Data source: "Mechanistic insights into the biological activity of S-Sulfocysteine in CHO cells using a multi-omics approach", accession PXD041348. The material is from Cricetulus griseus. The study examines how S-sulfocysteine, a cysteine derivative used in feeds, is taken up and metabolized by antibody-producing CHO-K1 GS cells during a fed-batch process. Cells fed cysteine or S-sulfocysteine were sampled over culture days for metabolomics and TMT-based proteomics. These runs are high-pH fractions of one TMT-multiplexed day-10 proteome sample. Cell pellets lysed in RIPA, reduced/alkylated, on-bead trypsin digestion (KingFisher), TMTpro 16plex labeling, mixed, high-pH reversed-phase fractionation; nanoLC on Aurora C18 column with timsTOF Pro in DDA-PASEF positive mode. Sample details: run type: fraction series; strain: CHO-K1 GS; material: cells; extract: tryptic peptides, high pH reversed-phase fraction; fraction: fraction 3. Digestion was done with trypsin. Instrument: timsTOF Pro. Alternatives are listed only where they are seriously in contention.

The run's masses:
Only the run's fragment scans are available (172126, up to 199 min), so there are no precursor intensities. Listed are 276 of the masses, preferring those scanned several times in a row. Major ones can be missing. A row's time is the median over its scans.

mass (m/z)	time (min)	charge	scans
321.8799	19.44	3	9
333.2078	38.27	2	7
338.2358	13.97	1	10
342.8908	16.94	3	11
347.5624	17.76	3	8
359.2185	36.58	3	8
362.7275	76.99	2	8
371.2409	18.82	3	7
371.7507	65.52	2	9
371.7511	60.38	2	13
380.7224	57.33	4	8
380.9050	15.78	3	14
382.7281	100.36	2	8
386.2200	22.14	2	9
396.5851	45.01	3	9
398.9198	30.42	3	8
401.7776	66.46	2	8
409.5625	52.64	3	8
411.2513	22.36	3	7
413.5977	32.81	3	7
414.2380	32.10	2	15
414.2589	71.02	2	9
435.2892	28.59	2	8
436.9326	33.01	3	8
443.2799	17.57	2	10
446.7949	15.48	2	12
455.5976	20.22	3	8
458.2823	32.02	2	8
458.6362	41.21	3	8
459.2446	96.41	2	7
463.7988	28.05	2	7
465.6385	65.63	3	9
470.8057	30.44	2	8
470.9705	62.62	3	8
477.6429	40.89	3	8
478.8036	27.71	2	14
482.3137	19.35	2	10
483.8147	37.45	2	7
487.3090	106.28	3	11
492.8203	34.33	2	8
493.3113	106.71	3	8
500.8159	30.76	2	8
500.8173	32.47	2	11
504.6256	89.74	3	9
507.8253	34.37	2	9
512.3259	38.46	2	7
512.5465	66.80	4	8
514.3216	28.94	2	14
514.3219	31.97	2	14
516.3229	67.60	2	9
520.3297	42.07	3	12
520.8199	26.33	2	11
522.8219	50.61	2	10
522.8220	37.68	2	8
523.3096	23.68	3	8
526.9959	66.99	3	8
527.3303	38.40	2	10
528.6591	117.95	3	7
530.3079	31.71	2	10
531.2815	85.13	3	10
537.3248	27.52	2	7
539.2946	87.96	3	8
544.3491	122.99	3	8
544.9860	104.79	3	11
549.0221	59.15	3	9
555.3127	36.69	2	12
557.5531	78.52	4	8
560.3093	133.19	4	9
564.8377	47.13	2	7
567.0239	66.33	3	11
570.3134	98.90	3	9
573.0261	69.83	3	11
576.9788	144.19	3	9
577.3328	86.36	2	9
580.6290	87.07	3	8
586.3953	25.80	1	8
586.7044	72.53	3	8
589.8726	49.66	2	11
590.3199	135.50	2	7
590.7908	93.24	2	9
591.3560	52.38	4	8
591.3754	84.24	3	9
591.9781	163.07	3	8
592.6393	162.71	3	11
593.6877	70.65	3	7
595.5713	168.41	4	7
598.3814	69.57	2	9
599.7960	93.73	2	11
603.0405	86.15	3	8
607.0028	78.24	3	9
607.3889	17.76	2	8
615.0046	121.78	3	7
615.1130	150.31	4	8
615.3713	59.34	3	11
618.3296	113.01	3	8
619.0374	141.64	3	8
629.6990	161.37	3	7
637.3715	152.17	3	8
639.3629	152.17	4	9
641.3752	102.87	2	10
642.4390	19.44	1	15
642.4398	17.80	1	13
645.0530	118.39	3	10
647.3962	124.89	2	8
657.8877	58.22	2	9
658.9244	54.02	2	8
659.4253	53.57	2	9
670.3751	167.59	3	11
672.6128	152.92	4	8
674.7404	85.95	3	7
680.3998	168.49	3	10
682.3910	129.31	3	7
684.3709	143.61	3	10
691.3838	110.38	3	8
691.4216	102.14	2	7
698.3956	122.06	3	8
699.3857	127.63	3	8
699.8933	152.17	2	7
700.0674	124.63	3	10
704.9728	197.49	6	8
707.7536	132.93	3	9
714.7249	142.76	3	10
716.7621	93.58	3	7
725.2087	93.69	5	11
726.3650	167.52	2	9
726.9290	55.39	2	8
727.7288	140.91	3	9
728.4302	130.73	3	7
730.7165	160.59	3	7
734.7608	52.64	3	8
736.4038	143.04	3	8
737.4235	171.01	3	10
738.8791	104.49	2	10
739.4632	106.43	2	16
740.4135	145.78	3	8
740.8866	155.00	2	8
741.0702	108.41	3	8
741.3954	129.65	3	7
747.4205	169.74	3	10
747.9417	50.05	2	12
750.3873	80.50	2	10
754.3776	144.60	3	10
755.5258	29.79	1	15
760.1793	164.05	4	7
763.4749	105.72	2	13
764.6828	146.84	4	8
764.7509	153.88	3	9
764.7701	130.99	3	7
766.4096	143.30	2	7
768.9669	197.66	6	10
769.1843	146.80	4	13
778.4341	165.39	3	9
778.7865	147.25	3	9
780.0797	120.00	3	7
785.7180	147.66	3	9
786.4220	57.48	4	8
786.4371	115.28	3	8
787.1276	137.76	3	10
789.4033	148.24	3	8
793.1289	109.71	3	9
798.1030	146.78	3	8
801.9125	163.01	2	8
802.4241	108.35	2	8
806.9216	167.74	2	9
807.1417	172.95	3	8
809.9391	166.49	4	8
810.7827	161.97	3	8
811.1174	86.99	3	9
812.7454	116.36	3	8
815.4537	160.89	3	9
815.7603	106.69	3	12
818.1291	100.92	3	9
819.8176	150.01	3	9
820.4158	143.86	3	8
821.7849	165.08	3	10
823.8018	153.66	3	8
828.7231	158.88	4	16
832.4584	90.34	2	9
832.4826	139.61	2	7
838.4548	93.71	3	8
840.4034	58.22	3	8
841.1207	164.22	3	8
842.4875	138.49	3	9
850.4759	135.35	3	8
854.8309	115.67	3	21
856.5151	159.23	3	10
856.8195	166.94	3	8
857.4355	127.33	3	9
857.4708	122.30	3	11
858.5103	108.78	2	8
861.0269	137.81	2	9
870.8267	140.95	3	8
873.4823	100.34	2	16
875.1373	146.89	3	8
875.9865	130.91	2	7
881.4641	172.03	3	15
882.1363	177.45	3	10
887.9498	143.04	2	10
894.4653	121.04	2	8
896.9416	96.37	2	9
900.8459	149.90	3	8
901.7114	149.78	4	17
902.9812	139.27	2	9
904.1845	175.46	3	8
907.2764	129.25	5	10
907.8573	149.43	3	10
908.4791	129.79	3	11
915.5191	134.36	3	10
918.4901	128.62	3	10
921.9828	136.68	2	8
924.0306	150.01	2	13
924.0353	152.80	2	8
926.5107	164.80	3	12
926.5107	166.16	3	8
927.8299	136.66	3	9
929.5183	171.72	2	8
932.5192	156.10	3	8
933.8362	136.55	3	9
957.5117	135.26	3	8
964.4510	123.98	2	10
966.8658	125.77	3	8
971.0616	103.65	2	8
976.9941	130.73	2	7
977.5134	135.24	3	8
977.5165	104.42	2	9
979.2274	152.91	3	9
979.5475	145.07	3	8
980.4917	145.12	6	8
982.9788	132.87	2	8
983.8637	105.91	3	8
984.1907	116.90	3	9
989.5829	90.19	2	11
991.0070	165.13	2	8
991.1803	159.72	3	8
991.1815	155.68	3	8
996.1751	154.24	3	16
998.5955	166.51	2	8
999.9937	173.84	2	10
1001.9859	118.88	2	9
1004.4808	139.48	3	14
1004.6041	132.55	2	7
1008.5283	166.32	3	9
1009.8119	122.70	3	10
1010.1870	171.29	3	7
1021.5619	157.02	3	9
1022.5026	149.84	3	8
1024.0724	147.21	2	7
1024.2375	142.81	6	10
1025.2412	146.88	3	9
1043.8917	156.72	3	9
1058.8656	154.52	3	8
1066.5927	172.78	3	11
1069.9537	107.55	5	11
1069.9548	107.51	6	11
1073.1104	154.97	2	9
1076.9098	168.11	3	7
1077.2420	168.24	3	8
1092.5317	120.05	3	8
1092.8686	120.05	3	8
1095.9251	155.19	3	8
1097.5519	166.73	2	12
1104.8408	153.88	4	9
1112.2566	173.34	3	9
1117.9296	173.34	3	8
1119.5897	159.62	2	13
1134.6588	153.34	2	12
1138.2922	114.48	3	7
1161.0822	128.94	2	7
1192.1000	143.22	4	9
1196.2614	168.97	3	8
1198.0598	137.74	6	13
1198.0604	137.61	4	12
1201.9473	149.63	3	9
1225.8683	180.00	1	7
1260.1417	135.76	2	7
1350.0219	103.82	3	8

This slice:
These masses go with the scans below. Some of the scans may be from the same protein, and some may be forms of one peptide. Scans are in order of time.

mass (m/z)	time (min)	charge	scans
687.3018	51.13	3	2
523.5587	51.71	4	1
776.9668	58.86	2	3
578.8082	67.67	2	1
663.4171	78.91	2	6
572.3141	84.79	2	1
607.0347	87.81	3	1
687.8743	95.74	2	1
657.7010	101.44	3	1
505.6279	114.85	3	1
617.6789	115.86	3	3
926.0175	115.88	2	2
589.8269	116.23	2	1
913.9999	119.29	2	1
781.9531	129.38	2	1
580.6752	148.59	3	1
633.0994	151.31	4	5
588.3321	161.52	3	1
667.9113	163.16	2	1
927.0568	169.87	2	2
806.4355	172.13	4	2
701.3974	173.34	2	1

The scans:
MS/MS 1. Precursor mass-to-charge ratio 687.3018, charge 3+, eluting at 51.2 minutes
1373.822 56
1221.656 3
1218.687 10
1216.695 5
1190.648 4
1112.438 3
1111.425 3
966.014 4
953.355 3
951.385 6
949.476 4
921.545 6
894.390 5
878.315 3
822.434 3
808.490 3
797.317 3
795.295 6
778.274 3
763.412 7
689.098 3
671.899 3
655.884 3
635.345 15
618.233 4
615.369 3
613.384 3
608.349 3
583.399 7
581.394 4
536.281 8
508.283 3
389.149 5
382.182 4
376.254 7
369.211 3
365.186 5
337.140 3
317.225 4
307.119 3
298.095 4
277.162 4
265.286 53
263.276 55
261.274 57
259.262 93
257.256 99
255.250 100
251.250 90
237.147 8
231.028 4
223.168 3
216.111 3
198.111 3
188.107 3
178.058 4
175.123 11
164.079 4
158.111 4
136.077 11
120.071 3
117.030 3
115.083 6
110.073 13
Fragment matches:
y_5 795.30
y_7 +GV 951.39
y_8 +C[Carbamidomethyl] 1111.43
b_1 +[TMTpro]-A 376.25
b_2 +C[Carbamidomethyl] 536.28
b_3 +V 635.35
b_4 +Q 763.41
b_6 +GE 949.48
y_4-NH3 618.23
y_5-NH3 778.27
a_2 508.28
H immonium 110.07
Y immonium 136.08
y_8 M+1 1112.44
Ranking:
- [TMTpro]-AC[Carbamidomethyl]VQGEC[Carbamidomethyl]GVC[Carbamidomethyl]HYC[Carbamidomethyl]R [0.90]
From: [histone H3]-dimethyl-L-lysine(36) demethylase (Kdm2a, A0A8C2QNV8)

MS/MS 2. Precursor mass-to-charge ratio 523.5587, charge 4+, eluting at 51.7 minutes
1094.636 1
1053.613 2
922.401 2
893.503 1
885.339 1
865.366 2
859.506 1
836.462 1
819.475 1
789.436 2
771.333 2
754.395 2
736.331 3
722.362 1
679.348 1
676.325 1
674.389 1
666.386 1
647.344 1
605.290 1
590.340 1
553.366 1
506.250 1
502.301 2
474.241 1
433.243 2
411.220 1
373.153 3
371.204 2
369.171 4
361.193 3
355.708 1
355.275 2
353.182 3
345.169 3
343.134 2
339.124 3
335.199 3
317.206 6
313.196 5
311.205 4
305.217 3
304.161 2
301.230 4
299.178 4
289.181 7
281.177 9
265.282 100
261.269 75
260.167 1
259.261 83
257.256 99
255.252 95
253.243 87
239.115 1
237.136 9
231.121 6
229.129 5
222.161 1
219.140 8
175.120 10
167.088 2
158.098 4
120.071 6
Fragment matches:
y_1 +R 175.12
y_2 +E 304.16
y_5 +TAE 605.29
y_6 +M 736.33
y_7 +E 865.37
y_8 +G 922.40
tag ion 305.22
Ranking:
- [TMTpro]-K[TMTpro]K[TMTpro]GEMTAEER [0.90]
From: Probable ATP-dependent RNA helicase DDX27 (Ddx27, A0A8C2M796)

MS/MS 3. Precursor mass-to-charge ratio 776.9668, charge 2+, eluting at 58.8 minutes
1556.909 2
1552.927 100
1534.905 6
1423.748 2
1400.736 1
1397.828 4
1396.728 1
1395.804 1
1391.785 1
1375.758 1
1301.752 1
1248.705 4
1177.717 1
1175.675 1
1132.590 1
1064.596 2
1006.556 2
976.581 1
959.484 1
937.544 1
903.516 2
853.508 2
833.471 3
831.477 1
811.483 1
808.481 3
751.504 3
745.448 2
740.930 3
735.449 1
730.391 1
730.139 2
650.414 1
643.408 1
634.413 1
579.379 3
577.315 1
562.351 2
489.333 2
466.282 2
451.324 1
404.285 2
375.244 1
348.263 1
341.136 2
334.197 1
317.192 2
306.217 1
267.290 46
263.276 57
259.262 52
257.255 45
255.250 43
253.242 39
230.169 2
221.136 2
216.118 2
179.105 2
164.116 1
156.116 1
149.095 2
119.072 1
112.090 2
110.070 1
Fragment matches:
y_2 +QK[TMTpro] 579.38
y_3 +A 650.41
y_5 +SA 808.48
y_7 +QQ 1064.60
b_2 +[TMTpro]-AI 489.33
b_4 +QQ 745.45
b_6 +SA 903.52
y_2-NH3 562.35
p 1552.93
Ranking:
- [TMTpro]-AIQQSAAQK[TMTpro] [0.90]
From: Translation initiation factor IF-2, mitochondrial (Mtif2, A0A061IMM1)

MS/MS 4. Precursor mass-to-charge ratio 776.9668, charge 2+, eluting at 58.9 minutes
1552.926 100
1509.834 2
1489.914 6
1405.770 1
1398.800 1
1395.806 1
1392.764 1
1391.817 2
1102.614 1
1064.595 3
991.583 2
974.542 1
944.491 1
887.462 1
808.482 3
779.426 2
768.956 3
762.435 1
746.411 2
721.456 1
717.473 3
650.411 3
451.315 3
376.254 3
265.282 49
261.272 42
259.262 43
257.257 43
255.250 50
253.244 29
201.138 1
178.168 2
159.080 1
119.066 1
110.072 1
The same precursor as scan 3 and at about the same time. Shared peaks include scan 3's y_3, y_5 and y_7.
Fragment matches:
y_1 +K[TMTpro] 451.32
y_3 +AQ 650.41
y_4 +A 721.46
y_5 +S 808.48
y_7 +QQ 1064.60
b_1 +[TMTpro]-A 376.25
b_7 974.54
b_8 +Q 1102.61
p 1552.93
Ranking:
- [TMTpro]-AIQQSAAQK[TMTpro] [0.90]
From: Translation initiation factor IF-2, mitochondrial (Mtif2, A0A061IMM1)

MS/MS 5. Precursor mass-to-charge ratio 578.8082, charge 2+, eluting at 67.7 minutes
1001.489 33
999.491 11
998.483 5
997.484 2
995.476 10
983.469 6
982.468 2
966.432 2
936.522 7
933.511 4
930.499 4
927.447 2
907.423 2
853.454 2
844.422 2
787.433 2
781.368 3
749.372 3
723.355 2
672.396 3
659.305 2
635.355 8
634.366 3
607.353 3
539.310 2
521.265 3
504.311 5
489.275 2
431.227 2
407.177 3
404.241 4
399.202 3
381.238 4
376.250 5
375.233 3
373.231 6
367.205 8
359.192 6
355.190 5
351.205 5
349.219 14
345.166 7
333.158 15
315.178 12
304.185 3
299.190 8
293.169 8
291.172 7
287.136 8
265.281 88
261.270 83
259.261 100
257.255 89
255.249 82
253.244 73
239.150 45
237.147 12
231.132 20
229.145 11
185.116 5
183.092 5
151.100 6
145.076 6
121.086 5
Fragment matches: no assignments
Ranking: no confident match

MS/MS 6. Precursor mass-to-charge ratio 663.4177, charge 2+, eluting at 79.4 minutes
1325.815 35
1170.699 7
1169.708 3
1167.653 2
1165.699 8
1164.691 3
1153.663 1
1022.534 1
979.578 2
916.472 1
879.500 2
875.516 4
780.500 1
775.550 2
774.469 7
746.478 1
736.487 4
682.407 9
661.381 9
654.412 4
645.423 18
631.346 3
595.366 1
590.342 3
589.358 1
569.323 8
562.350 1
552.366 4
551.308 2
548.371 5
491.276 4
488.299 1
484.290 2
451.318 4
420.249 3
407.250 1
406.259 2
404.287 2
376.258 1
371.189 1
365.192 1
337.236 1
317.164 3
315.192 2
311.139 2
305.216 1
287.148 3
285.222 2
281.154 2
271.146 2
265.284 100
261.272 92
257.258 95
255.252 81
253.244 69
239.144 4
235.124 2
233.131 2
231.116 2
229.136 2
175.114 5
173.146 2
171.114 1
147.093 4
Fragment matches:
y_1 +K[TMTpro] 451.32
y_2 +T 552.37
y_4 +AI 736.49
b_2 +[TMTpro]-DA 491.28
b_3 +V 590.34
b_4 +A 661.38
b_5 +I 774.47
b_6 +T 875.52
a_3 562.35
p-H2O²⁺ 654.41
tag ion 305.22
Ranking:
- [TMTpro]-DAVAITK[TMTpro] [0.80]
- [TMTpro]-EGVALTK[TMTpro] [0.10]
The evidence is split between these peptides.
From: Vacuolar protein sorting-associated protein 45 (Vps45, G3H2U9), if the peptide is right

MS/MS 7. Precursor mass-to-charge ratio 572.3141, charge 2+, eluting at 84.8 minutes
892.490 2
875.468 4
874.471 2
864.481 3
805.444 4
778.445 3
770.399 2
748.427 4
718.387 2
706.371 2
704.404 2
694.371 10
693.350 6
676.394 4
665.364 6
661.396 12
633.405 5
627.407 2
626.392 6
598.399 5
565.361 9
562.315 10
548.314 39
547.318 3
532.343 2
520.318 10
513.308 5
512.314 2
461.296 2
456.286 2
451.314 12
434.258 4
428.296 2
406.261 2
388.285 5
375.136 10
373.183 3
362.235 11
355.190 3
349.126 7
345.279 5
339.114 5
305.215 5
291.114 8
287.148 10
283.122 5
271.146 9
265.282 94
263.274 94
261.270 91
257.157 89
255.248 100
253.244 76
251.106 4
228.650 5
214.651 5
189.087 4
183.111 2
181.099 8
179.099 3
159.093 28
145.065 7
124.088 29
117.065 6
Fragment matches: no assignments
Ranking: unidentified

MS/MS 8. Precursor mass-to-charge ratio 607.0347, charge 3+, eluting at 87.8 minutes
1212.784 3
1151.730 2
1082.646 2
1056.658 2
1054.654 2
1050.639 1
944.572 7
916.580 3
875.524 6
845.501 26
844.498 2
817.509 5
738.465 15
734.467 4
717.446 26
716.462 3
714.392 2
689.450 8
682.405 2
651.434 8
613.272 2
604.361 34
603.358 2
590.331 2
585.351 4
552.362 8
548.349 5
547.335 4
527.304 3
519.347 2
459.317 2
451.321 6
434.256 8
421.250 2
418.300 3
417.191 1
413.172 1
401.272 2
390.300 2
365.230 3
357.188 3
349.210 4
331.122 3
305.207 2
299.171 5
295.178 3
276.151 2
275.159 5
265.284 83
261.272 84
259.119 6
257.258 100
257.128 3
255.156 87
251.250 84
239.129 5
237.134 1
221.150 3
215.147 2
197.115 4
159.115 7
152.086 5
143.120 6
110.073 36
Fragment matches:
y_1 +K[TMTpro] 451.32
y_2 +T 552.36
y_3 +V 651.43
y_4 +S 738.47
y_5 +H 875.52
b_1 +[TMTpro]-E 434.26
b_2 +L 547.34
b_3 +G 604.36
b_4 +I 717.45
b_5 +Q 845.50
b_6 +V 944.57
a_2 519.35
a_4 689.45
a_5 817.51
a_6 916.58
GIQ internal 299.17
H immonium 110.07
Ranking:
- [TMTpro]-ELGIQVHSVTK[TMTpro] [0.99]
From: Probable ATP-dependent RNA helicase DDX27 (Ddx27, A0A8C2M796)

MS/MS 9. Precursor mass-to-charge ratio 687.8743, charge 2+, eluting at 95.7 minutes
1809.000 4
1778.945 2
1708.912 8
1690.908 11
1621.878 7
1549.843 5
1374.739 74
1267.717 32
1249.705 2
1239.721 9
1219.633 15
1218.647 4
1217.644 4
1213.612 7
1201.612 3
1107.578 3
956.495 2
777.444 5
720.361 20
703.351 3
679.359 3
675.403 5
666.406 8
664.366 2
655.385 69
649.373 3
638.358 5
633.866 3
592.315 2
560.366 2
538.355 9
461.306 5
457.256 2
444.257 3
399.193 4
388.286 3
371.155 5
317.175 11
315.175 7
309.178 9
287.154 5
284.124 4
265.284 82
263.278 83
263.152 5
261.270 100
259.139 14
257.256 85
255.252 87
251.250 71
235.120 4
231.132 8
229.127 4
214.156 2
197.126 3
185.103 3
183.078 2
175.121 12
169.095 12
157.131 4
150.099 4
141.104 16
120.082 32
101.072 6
Fragment matches:
y_1 +R 175.12
y_6 655.39
y_8 +WD 956.50
b_3 +[TMTpro]-NWD 720.36
y_2-NH3 229.13
y_6-NH3 638.36
b_3-NH3 703.35
p-NH3²⁺ 679.36
p 1374.74
Q immonium 101.07
Ranking:
- [TMTpro]-NWDPAQLAR [0.90]
From: Vacuolar protein sorting-associated protein 45 (Vps45, G3H2U9)

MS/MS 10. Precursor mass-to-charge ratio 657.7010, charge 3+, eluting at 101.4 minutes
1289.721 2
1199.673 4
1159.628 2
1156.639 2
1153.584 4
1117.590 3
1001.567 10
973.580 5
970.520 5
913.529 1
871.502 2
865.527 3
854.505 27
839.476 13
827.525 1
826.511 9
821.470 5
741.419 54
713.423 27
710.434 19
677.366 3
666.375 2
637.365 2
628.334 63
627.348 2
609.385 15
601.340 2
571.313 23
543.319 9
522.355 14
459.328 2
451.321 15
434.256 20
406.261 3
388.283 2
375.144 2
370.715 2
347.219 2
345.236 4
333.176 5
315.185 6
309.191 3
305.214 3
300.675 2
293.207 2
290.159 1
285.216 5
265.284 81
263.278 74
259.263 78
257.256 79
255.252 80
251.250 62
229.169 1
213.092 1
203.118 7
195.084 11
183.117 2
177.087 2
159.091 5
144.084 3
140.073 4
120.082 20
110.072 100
Fragment matches:
y_1 +K[TMTpro] 451.32
y_2 +A 522.36
y_3 +S 609.39
y_4 +T 710.43
y_5 +E 839.48
y_6 +M 970.52
y_7 +F 1117.59
b_1 +[TMTpro]-E 434.26
b_2 +H 571.31
b_3 +G 628.33
b_4 +L 741.42
b_5 +I 854.51
b_6 +F 1001.57
y_5-H2O 821.47
a_1 406.26
a_2 543.32
a_4 713.42
a_5 826.51
a_6 973.58
H immonium 110.07
F immonium 120.08
tag ion 305.21
Ranking:
- [TMTpro]-EHGLIFMETSAK[TMTpro] [0.99]
From: small monomeric GTPase (Rab2a, A0A8C2MMV7)

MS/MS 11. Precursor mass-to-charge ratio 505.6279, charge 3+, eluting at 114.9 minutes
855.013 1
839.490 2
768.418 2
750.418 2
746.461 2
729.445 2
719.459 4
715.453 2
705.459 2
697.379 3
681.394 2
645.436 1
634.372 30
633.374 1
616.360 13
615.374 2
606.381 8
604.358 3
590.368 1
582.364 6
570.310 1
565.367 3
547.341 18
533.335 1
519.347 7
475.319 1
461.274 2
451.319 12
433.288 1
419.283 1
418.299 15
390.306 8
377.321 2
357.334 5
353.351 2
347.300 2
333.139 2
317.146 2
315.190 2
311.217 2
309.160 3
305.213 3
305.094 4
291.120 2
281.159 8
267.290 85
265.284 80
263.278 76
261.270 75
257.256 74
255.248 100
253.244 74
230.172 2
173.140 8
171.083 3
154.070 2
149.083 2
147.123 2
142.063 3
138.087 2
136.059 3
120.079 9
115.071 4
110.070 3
Fragment matches:
y_1 +K[TMTpro] 451.32
y_2 +M 582.36
y_3 +D 697.38
y_4 +A 768.42
b_1 +[TMTpro]-L 418.30
b_2 +E 547.34
b_3 +S 634.37
y_4-H2O 750.42
b_3-H2O 616.36
b_4-H2O 729.45
a_1 390.31
a_2 519.35
a_3 606.38
tag ion 305.21
Ranking:
- [TMTpro]-LESIADMK[TMTpro] [0.95]
From: Vacuolar protein sorting-associated protein 45 (Vps45, G3H2U9)

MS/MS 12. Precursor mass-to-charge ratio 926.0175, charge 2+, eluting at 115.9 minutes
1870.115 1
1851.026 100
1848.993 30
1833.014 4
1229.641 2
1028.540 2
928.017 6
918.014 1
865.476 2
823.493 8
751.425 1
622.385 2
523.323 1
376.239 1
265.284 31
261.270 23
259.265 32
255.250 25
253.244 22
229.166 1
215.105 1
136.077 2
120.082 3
Fragment matches:
y_4 823.49
y_7 +ENY 1229.64
b_2 +[TMTpro]-AF 523.32
b_3 +V 622.39
b_4 +E 751.43
b_5 +N 865.48
b_6 +Y 1028.54
p 1851.03
F immonium 120.08
Y immonium 136.08
Ranking:
- [TMTpro]-AFVENYPQFK[TMTpro] [0.90]
From: Vacuolar protein sorting-associated protein 45 (Vps45, G3H2U9)

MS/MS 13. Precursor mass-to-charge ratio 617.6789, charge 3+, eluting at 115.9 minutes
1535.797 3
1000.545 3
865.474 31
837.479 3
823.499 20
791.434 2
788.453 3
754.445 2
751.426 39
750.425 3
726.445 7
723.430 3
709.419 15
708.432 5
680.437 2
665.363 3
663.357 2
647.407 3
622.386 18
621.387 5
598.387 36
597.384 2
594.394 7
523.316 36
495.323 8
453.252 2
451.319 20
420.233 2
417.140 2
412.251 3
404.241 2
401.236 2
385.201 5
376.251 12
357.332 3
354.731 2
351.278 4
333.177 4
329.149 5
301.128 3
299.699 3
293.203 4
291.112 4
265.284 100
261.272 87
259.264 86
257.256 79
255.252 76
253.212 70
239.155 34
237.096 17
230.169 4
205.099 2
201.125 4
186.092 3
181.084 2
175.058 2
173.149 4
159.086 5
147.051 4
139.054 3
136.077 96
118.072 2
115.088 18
Same neutral mass as scan 12, at another charge and at about the same time. The peaks in common include that scan's b_2, b_3, b_4, b_5 and y_4.
Fragment matches:
y_1 +K[TMTpro] 451.32
y_2 +F 598.39
y_2²⁺ 299.70
y_3 +Q 726.45
y_4 +P 823.50
y_4²⁺ 412.25
b_1 +[TMTpro]-A 376.25
b_2 +F 523.32
b_3 +V 622.39
b_4 +E 751.43
b_5 +N 865.47
y_3-H2O 708.43
y_3-NH3 709.42
a_2 495.32
a_3 594.39
a_4 723.43
a_5 837.48
Y immonium 136.08
Ranking:
- [TMTpro]-AFVENYPQFK[TMTpro] [0.99]
From: Vacuolar protein sorting-associated protein 45 (Vps45, G3H2U9)

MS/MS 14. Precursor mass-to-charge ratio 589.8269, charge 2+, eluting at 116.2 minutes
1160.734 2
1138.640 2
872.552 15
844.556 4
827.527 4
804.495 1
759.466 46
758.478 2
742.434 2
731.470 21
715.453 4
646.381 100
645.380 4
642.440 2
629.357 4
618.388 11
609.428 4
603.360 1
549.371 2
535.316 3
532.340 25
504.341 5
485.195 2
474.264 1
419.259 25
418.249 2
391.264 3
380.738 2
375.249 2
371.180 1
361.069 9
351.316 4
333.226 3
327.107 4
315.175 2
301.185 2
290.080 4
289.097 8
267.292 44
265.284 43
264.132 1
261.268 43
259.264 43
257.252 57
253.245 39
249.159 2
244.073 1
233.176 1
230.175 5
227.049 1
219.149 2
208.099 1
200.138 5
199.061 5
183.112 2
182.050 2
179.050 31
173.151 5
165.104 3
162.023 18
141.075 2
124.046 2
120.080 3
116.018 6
Fragment matches:
y_1 +C[Carbamidomethyl] 179.05
b_1 +[TMTpro]-N 419.26
b_2 +L 532.34
b_3 +N 646.38
b_4 +L 759.47
b_5 +L 872.55
y_2-H2O 289.10
y_2-NH3 290.08
b_3-NH3 629.36
b_4-NH3 742.43
a_1 391.26
a_2 504.34
a_3 618.39
a_4 731.47
a_5 844.56
Ranking:
- [TMTpro]-NLNLLQC[Carbamidomethyl] [0.98]
From: NADH-ubiquinone oxidoreductase chain 4L (NADH4L, Q27PP7)

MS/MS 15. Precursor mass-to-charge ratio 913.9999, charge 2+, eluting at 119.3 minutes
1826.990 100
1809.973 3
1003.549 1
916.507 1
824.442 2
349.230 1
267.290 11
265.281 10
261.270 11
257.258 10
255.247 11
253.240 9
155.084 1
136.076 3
Fragment matches:
y_9 1003.55
b_4 824.44
p 1826.99
Y immonium 136.08
Ranking:
- [TMTpro]-ENLYPYLGPSTLR [0.60]
From: Vacuolar protein sorting-associated protein 45 (Vps45, G3H2U9), if the peptide is right

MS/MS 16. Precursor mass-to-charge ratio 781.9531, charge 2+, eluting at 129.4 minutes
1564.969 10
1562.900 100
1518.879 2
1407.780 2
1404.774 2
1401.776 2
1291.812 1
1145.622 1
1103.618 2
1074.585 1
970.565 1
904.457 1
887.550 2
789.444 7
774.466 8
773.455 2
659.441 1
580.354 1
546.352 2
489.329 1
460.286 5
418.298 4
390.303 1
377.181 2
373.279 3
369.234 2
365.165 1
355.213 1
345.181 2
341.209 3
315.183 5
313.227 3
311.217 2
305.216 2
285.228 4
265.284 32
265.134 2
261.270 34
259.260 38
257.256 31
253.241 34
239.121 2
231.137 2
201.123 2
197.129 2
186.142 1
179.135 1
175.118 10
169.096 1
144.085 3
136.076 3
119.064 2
Fragment matches:
y_1 +R 175.12
y_4 +ATL 460.29
y_7 +ITD 789.44
y_8 +D 904.46
y_10 +GL 1074.59
y_11 +A 1145.62
b_1 +[TMTpro]-L 418.30
b_2 +A 489.33
b_3 +G 546.35
b_4 +L 659.44
b_5 +D 774.47
b_6 +I 887.55
b_8 +TD 1103.62
a_1 390.30
p-NH3²⁺ 773.46
p 1562.90
tag ion 305.22
Ranking:
- [TMTpro]-LAGLDITDATLR [0.90]
From: [histone H3]-dimethyl-L-lysine(36) demethylase (Kdm2a, A0A8C2QNV8)

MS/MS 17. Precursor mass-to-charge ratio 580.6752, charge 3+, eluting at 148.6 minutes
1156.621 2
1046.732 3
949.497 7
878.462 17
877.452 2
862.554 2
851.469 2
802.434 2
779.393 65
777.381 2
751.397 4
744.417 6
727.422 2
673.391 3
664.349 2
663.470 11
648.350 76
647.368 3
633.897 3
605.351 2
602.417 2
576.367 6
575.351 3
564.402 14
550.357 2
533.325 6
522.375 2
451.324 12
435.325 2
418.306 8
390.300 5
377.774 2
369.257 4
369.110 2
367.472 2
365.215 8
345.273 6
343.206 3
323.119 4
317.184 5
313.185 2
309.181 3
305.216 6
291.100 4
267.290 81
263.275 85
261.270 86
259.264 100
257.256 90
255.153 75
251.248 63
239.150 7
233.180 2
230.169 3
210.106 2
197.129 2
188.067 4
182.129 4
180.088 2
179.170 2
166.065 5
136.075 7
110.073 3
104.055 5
Fragment matches:
y_1 +K[TMTpro] 451.32
y_2 +L 564.40
y_3 +V 663.47
y_5 +AQ 862.55
b_2 +[TMTpro]-ID 533.33
b_3 +D 648.35
b_4 +M 779.39
b_5 +V 878.46
b_6 +A 949.50
a_1 390.30
a_4 751.40
M immonium 104.06
tag ion 305.22
Ranking:
- [TMTpro]-IDDMVAQVLK[TMTpro] [0.99]
From: Isocitrate dehydrogenase [NADP] (Idh2, G3IHC0)

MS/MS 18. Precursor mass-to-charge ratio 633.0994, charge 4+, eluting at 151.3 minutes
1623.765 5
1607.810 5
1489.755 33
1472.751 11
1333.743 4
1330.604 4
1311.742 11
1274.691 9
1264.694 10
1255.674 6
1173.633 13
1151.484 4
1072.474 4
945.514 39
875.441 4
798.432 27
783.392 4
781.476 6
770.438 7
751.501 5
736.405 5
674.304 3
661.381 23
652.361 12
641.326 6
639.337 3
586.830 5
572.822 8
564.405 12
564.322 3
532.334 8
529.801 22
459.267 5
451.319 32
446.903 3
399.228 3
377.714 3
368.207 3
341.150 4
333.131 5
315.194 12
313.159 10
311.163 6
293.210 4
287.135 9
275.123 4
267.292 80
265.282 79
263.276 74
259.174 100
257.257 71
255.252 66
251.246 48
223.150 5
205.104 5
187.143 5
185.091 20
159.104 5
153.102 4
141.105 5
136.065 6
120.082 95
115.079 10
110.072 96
Fragment matches:
y_1 +K[TMTpro] 451.32
y_2 +I 564.41
y_10²⁺ 736.41
b_2 +[TMTpro]-LN 532.33
b_3 +E 661.38
b_4 +H 798.43
b_5 +F 945.51
b_6²⁺ +L 529.80
b_7²⁺ +N 586.83
b_10 +TTD 1489.76
b_8-H2O 1255.67
b_10-NH3 1472.75
H immonium 110.07
F immonium 120.08
Ranking:
- [TMTpro]-LNEHFLNTTDFLDTIK[TMTpro] [0.99]
From: Isocitrate dehydrogenase [NADP] (Idh2, G3IHC0)

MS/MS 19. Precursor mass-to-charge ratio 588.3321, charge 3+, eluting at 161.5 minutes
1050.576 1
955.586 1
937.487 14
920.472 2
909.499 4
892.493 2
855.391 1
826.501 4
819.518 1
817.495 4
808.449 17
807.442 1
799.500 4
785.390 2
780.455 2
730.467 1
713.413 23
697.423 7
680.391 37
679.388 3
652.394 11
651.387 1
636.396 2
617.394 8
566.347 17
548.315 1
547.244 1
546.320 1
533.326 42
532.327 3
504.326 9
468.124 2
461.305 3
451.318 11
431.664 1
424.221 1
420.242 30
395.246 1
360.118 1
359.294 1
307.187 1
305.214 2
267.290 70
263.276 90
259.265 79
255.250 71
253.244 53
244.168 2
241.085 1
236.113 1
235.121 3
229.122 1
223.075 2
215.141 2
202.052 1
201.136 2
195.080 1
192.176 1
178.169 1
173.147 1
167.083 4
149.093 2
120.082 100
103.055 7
Fragment matches:
y_1 +K[TMTpro] 451.32
y_2 +D 566.35
y_3 +F 713.41
y_4 +I 826.50
b_1 +[TMTpro]-D 420.24
b_2 +I 533.33
b_3 +F 680.39
b_4 +Q 808.45
b_5 +E 937.49
b_6 +I 1050.58
b_5-NH3 920.47
a_3 652.39
a_4 780.46
a_5 909.50
F immonium 120.08
tag ion 305.21
Ranking:
- [TMTpro]-DIFQEIFDK[TMTpro] [0.99]
From: Isocitrate dehydrogenase [NADP] (Idh2, G3IHC0)

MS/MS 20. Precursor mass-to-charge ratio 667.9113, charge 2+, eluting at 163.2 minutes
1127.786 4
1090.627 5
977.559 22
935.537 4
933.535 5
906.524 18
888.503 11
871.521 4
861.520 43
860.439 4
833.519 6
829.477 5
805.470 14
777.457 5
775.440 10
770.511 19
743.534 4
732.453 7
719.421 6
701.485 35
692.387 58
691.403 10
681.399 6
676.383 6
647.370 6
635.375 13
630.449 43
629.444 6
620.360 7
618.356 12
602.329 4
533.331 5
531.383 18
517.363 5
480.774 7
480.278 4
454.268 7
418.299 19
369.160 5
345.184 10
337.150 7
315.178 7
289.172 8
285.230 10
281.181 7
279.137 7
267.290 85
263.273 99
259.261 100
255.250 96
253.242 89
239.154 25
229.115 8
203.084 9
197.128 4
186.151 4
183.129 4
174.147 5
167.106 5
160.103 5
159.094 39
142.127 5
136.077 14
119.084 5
Fragment matches:
b_3 +[TMTpro]-TTQ 635.38
b_4 +G 692.39
b_5 +L 805.47
b_6 +T 906.52
b_7 +A 977.56
b_8 +L 1090.63
b_6-H2O 888.50
Ranking:
- [TMTpro]-TTQGLTALLL [0.70]
From: Vacuolar protein sorting-associated protein 45 (Vps45, G3H2U9), if the peptide is right

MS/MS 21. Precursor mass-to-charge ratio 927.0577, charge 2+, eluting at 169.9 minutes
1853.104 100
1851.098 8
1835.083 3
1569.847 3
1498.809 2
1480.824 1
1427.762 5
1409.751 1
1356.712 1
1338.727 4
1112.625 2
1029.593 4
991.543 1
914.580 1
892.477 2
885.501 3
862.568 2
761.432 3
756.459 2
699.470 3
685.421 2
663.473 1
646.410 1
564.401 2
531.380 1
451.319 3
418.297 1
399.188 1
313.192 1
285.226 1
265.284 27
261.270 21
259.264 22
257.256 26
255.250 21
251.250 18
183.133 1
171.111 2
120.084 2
Compared with scan 17, the neutral mass is about 113.10 Da heavier. Recurring here: that scan's y_1, y_2, y_3 and y_5. Moved by the same mass: scan 17's b_2 to 646.41 (b_3 here), b_3 to 761.43 (b_4 here), b_4 to 892.48 (b_5 here), b_5 to 991.54 (b_6 here).
Fragment matches:
y_1 +K[TMTpro] 451.32
y_2 +L 564.40
y_3 +V 663.47
y_5 +AQ 862.57
b_1 +[TMTpro]-L 418.30
b_2 +I 531.38
b_3 +D 646.41
b_4 +D 761.43
b_5 +M 892.48
b_6 +V 991.54
p 1853.10
Ranking:
- [TMTpro]-LIDDMVAQVLK[TMTpro] [0.90]
From: Isocitrate dehydrogenase [NADP] (Idh2, G3IHC0)
Probable second peptide in the scan: [TMTpro]-LAPITNDPTEAAAVGAVEASFK[TMTpro] (3+, m/z 927.52): y_3 685.42, b_4 699.47, y_4 756.46, y_5 885.50, b_7 1029.59, y_8 1112.63, b_11 1427.76, b_12 1498.81, b_13 1569.85

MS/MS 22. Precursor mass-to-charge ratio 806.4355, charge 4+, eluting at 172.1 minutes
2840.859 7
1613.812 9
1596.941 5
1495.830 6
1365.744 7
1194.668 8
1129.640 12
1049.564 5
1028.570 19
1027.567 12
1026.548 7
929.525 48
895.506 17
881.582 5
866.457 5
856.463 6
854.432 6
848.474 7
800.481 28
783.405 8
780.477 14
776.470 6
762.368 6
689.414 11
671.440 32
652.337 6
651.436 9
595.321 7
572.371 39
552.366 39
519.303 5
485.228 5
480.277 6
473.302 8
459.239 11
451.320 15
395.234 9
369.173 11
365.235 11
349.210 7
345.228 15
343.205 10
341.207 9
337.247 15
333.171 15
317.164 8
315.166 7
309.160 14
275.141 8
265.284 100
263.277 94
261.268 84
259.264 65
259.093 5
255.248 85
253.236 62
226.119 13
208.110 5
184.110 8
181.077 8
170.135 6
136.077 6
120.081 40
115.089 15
Fragment matches: no assignments
Ranking: no reliable match

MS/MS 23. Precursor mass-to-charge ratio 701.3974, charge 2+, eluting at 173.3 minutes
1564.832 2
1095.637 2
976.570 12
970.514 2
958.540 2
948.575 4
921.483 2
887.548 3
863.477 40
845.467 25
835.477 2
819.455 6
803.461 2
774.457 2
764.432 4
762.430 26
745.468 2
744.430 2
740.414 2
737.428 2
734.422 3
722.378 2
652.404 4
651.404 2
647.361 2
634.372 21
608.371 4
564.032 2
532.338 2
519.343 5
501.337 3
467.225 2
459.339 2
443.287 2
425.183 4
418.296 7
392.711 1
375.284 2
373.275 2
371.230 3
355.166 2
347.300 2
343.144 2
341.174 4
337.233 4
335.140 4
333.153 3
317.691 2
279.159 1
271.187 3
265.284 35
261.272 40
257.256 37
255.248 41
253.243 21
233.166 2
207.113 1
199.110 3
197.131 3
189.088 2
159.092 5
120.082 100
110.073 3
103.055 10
Fragment matches:
b_1 +[TMTpro]-L 418.30
b_2 +T 519.34
b_3 +D 634.37
b_4 +Q 762.43
b_5 +T 863.48
b_6 +L 976.57
b_2-H2O 501.34
b_4-H2O 744.43
b_5-H2O 845.47
b_6-H2O 958.54
a_5 835.48
F immonium 120.08
Ranking:
- [TMTpro]-LTDQTLFFL [0.98]
From: [histone H3]-dimethyl-L-lysine(36) demethylase (Kdm2a, A0A8C2QNV8)

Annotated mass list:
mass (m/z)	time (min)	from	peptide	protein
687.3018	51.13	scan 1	[TMTpro]-AC[Carbamidomethyl]VQGEC[Carbamidomethyl]GVC[Carbamidomethyl]HYC[Carbamidomethyl]R	Kdm2a
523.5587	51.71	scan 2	[TMTpro]-K[TMTpro]K[TMTpro]GEMTAEER	Ddx27
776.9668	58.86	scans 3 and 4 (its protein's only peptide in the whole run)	[TMTpro]-AIQQSAAQK[TMTpro]	Mtif2 (rests on one peptide)
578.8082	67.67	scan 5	unknown	-
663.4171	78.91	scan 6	[TMTpro]-DAVAITK[TMTpro] (uncertain)	Vps45, if the peptide is right
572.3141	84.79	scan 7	unknown	-
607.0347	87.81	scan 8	[TMTpro]-ELGIQVHSVTK[TMTpro]	Ddx27
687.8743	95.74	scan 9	[TMTpro]-NWDPAQLAR	Vps45
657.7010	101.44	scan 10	[TMTpro]-EHGLIFMETSAK[TMTpro]	Rab2a
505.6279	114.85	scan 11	[TMTpro]-LESIADMK[TMTpro]	Vps45
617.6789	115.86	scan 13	[TMTpro]-AFVENYPQFK[TMTpro]	Vps45
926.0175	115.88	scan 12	[TMTpro]-AFVENYPQFK[TMTpro]	Vps45
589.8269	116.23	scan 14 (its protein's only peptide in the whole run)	[TMTpro]-NLNLLQC[Carbamidomethyl]	NADH4L (rests on one peptide)
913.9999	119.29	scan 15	[TMTpro]-ENLYPYLGPSTLR (uncertain)	Vps45, if the peptide is right
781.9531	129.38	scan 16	[TMTpro]-LAGLDITDATLR	Kdm2a
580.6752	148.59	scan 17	[TMTpro]-IDDMVAQVLK[TMTpro]	Idh2
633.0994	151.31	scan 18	[TMTpro]-LNEHFLNTTDFLDTIK[TMTpro]	Idh2
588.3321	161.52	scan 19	[TMTpro]-DIFQEIFDK[TMTpro]	Idh2
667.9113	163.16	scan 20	[TMTpro]-TTQGLTALLL (uncertain)	Vps45, if the peptide is right
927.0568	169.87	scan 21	[TMTpro]-LIDDMVAQVLK[TMTpro]	Idh2
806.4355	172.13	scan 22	unknown	-
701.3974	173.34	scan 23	[TMTpro]-LTDQTLFFL	Kdm2a

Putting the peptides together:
- Scans 1, 16 and 23: 3 peptides of [histone H3]-dimethyl-L-lysine(36) demethylase (Kdm2a, A0A8C2QNV8). These scans cover residues 576-589, 1044-1055 and 1105-1113 of its 1160 residues.
- Scans 2 and 8: 2 peptides of Probable ATP-dependent RNA helicase DDX27 (Ddx27, A0A8C2M796). These scans cover residues 293-303 and 683-692 of its 788 residues.
- Scans 9, 11, 12 and 13: 3 peptides of Vacuolar protein sorting-associated protein 45 (Vps45, G3H2U9). These scans cover residues 149-157 and 305-322 of its 570 residues. Scans 6, 15 and 20 may belong here too.
- Scans 17, 18, 19 and 21: 4 peptides of Isocitrate dehydrogenase [NADP] (Idh2, G3IHC0). These scans cover residues 264-272, 289-299 and 427-442 of its 452 residues.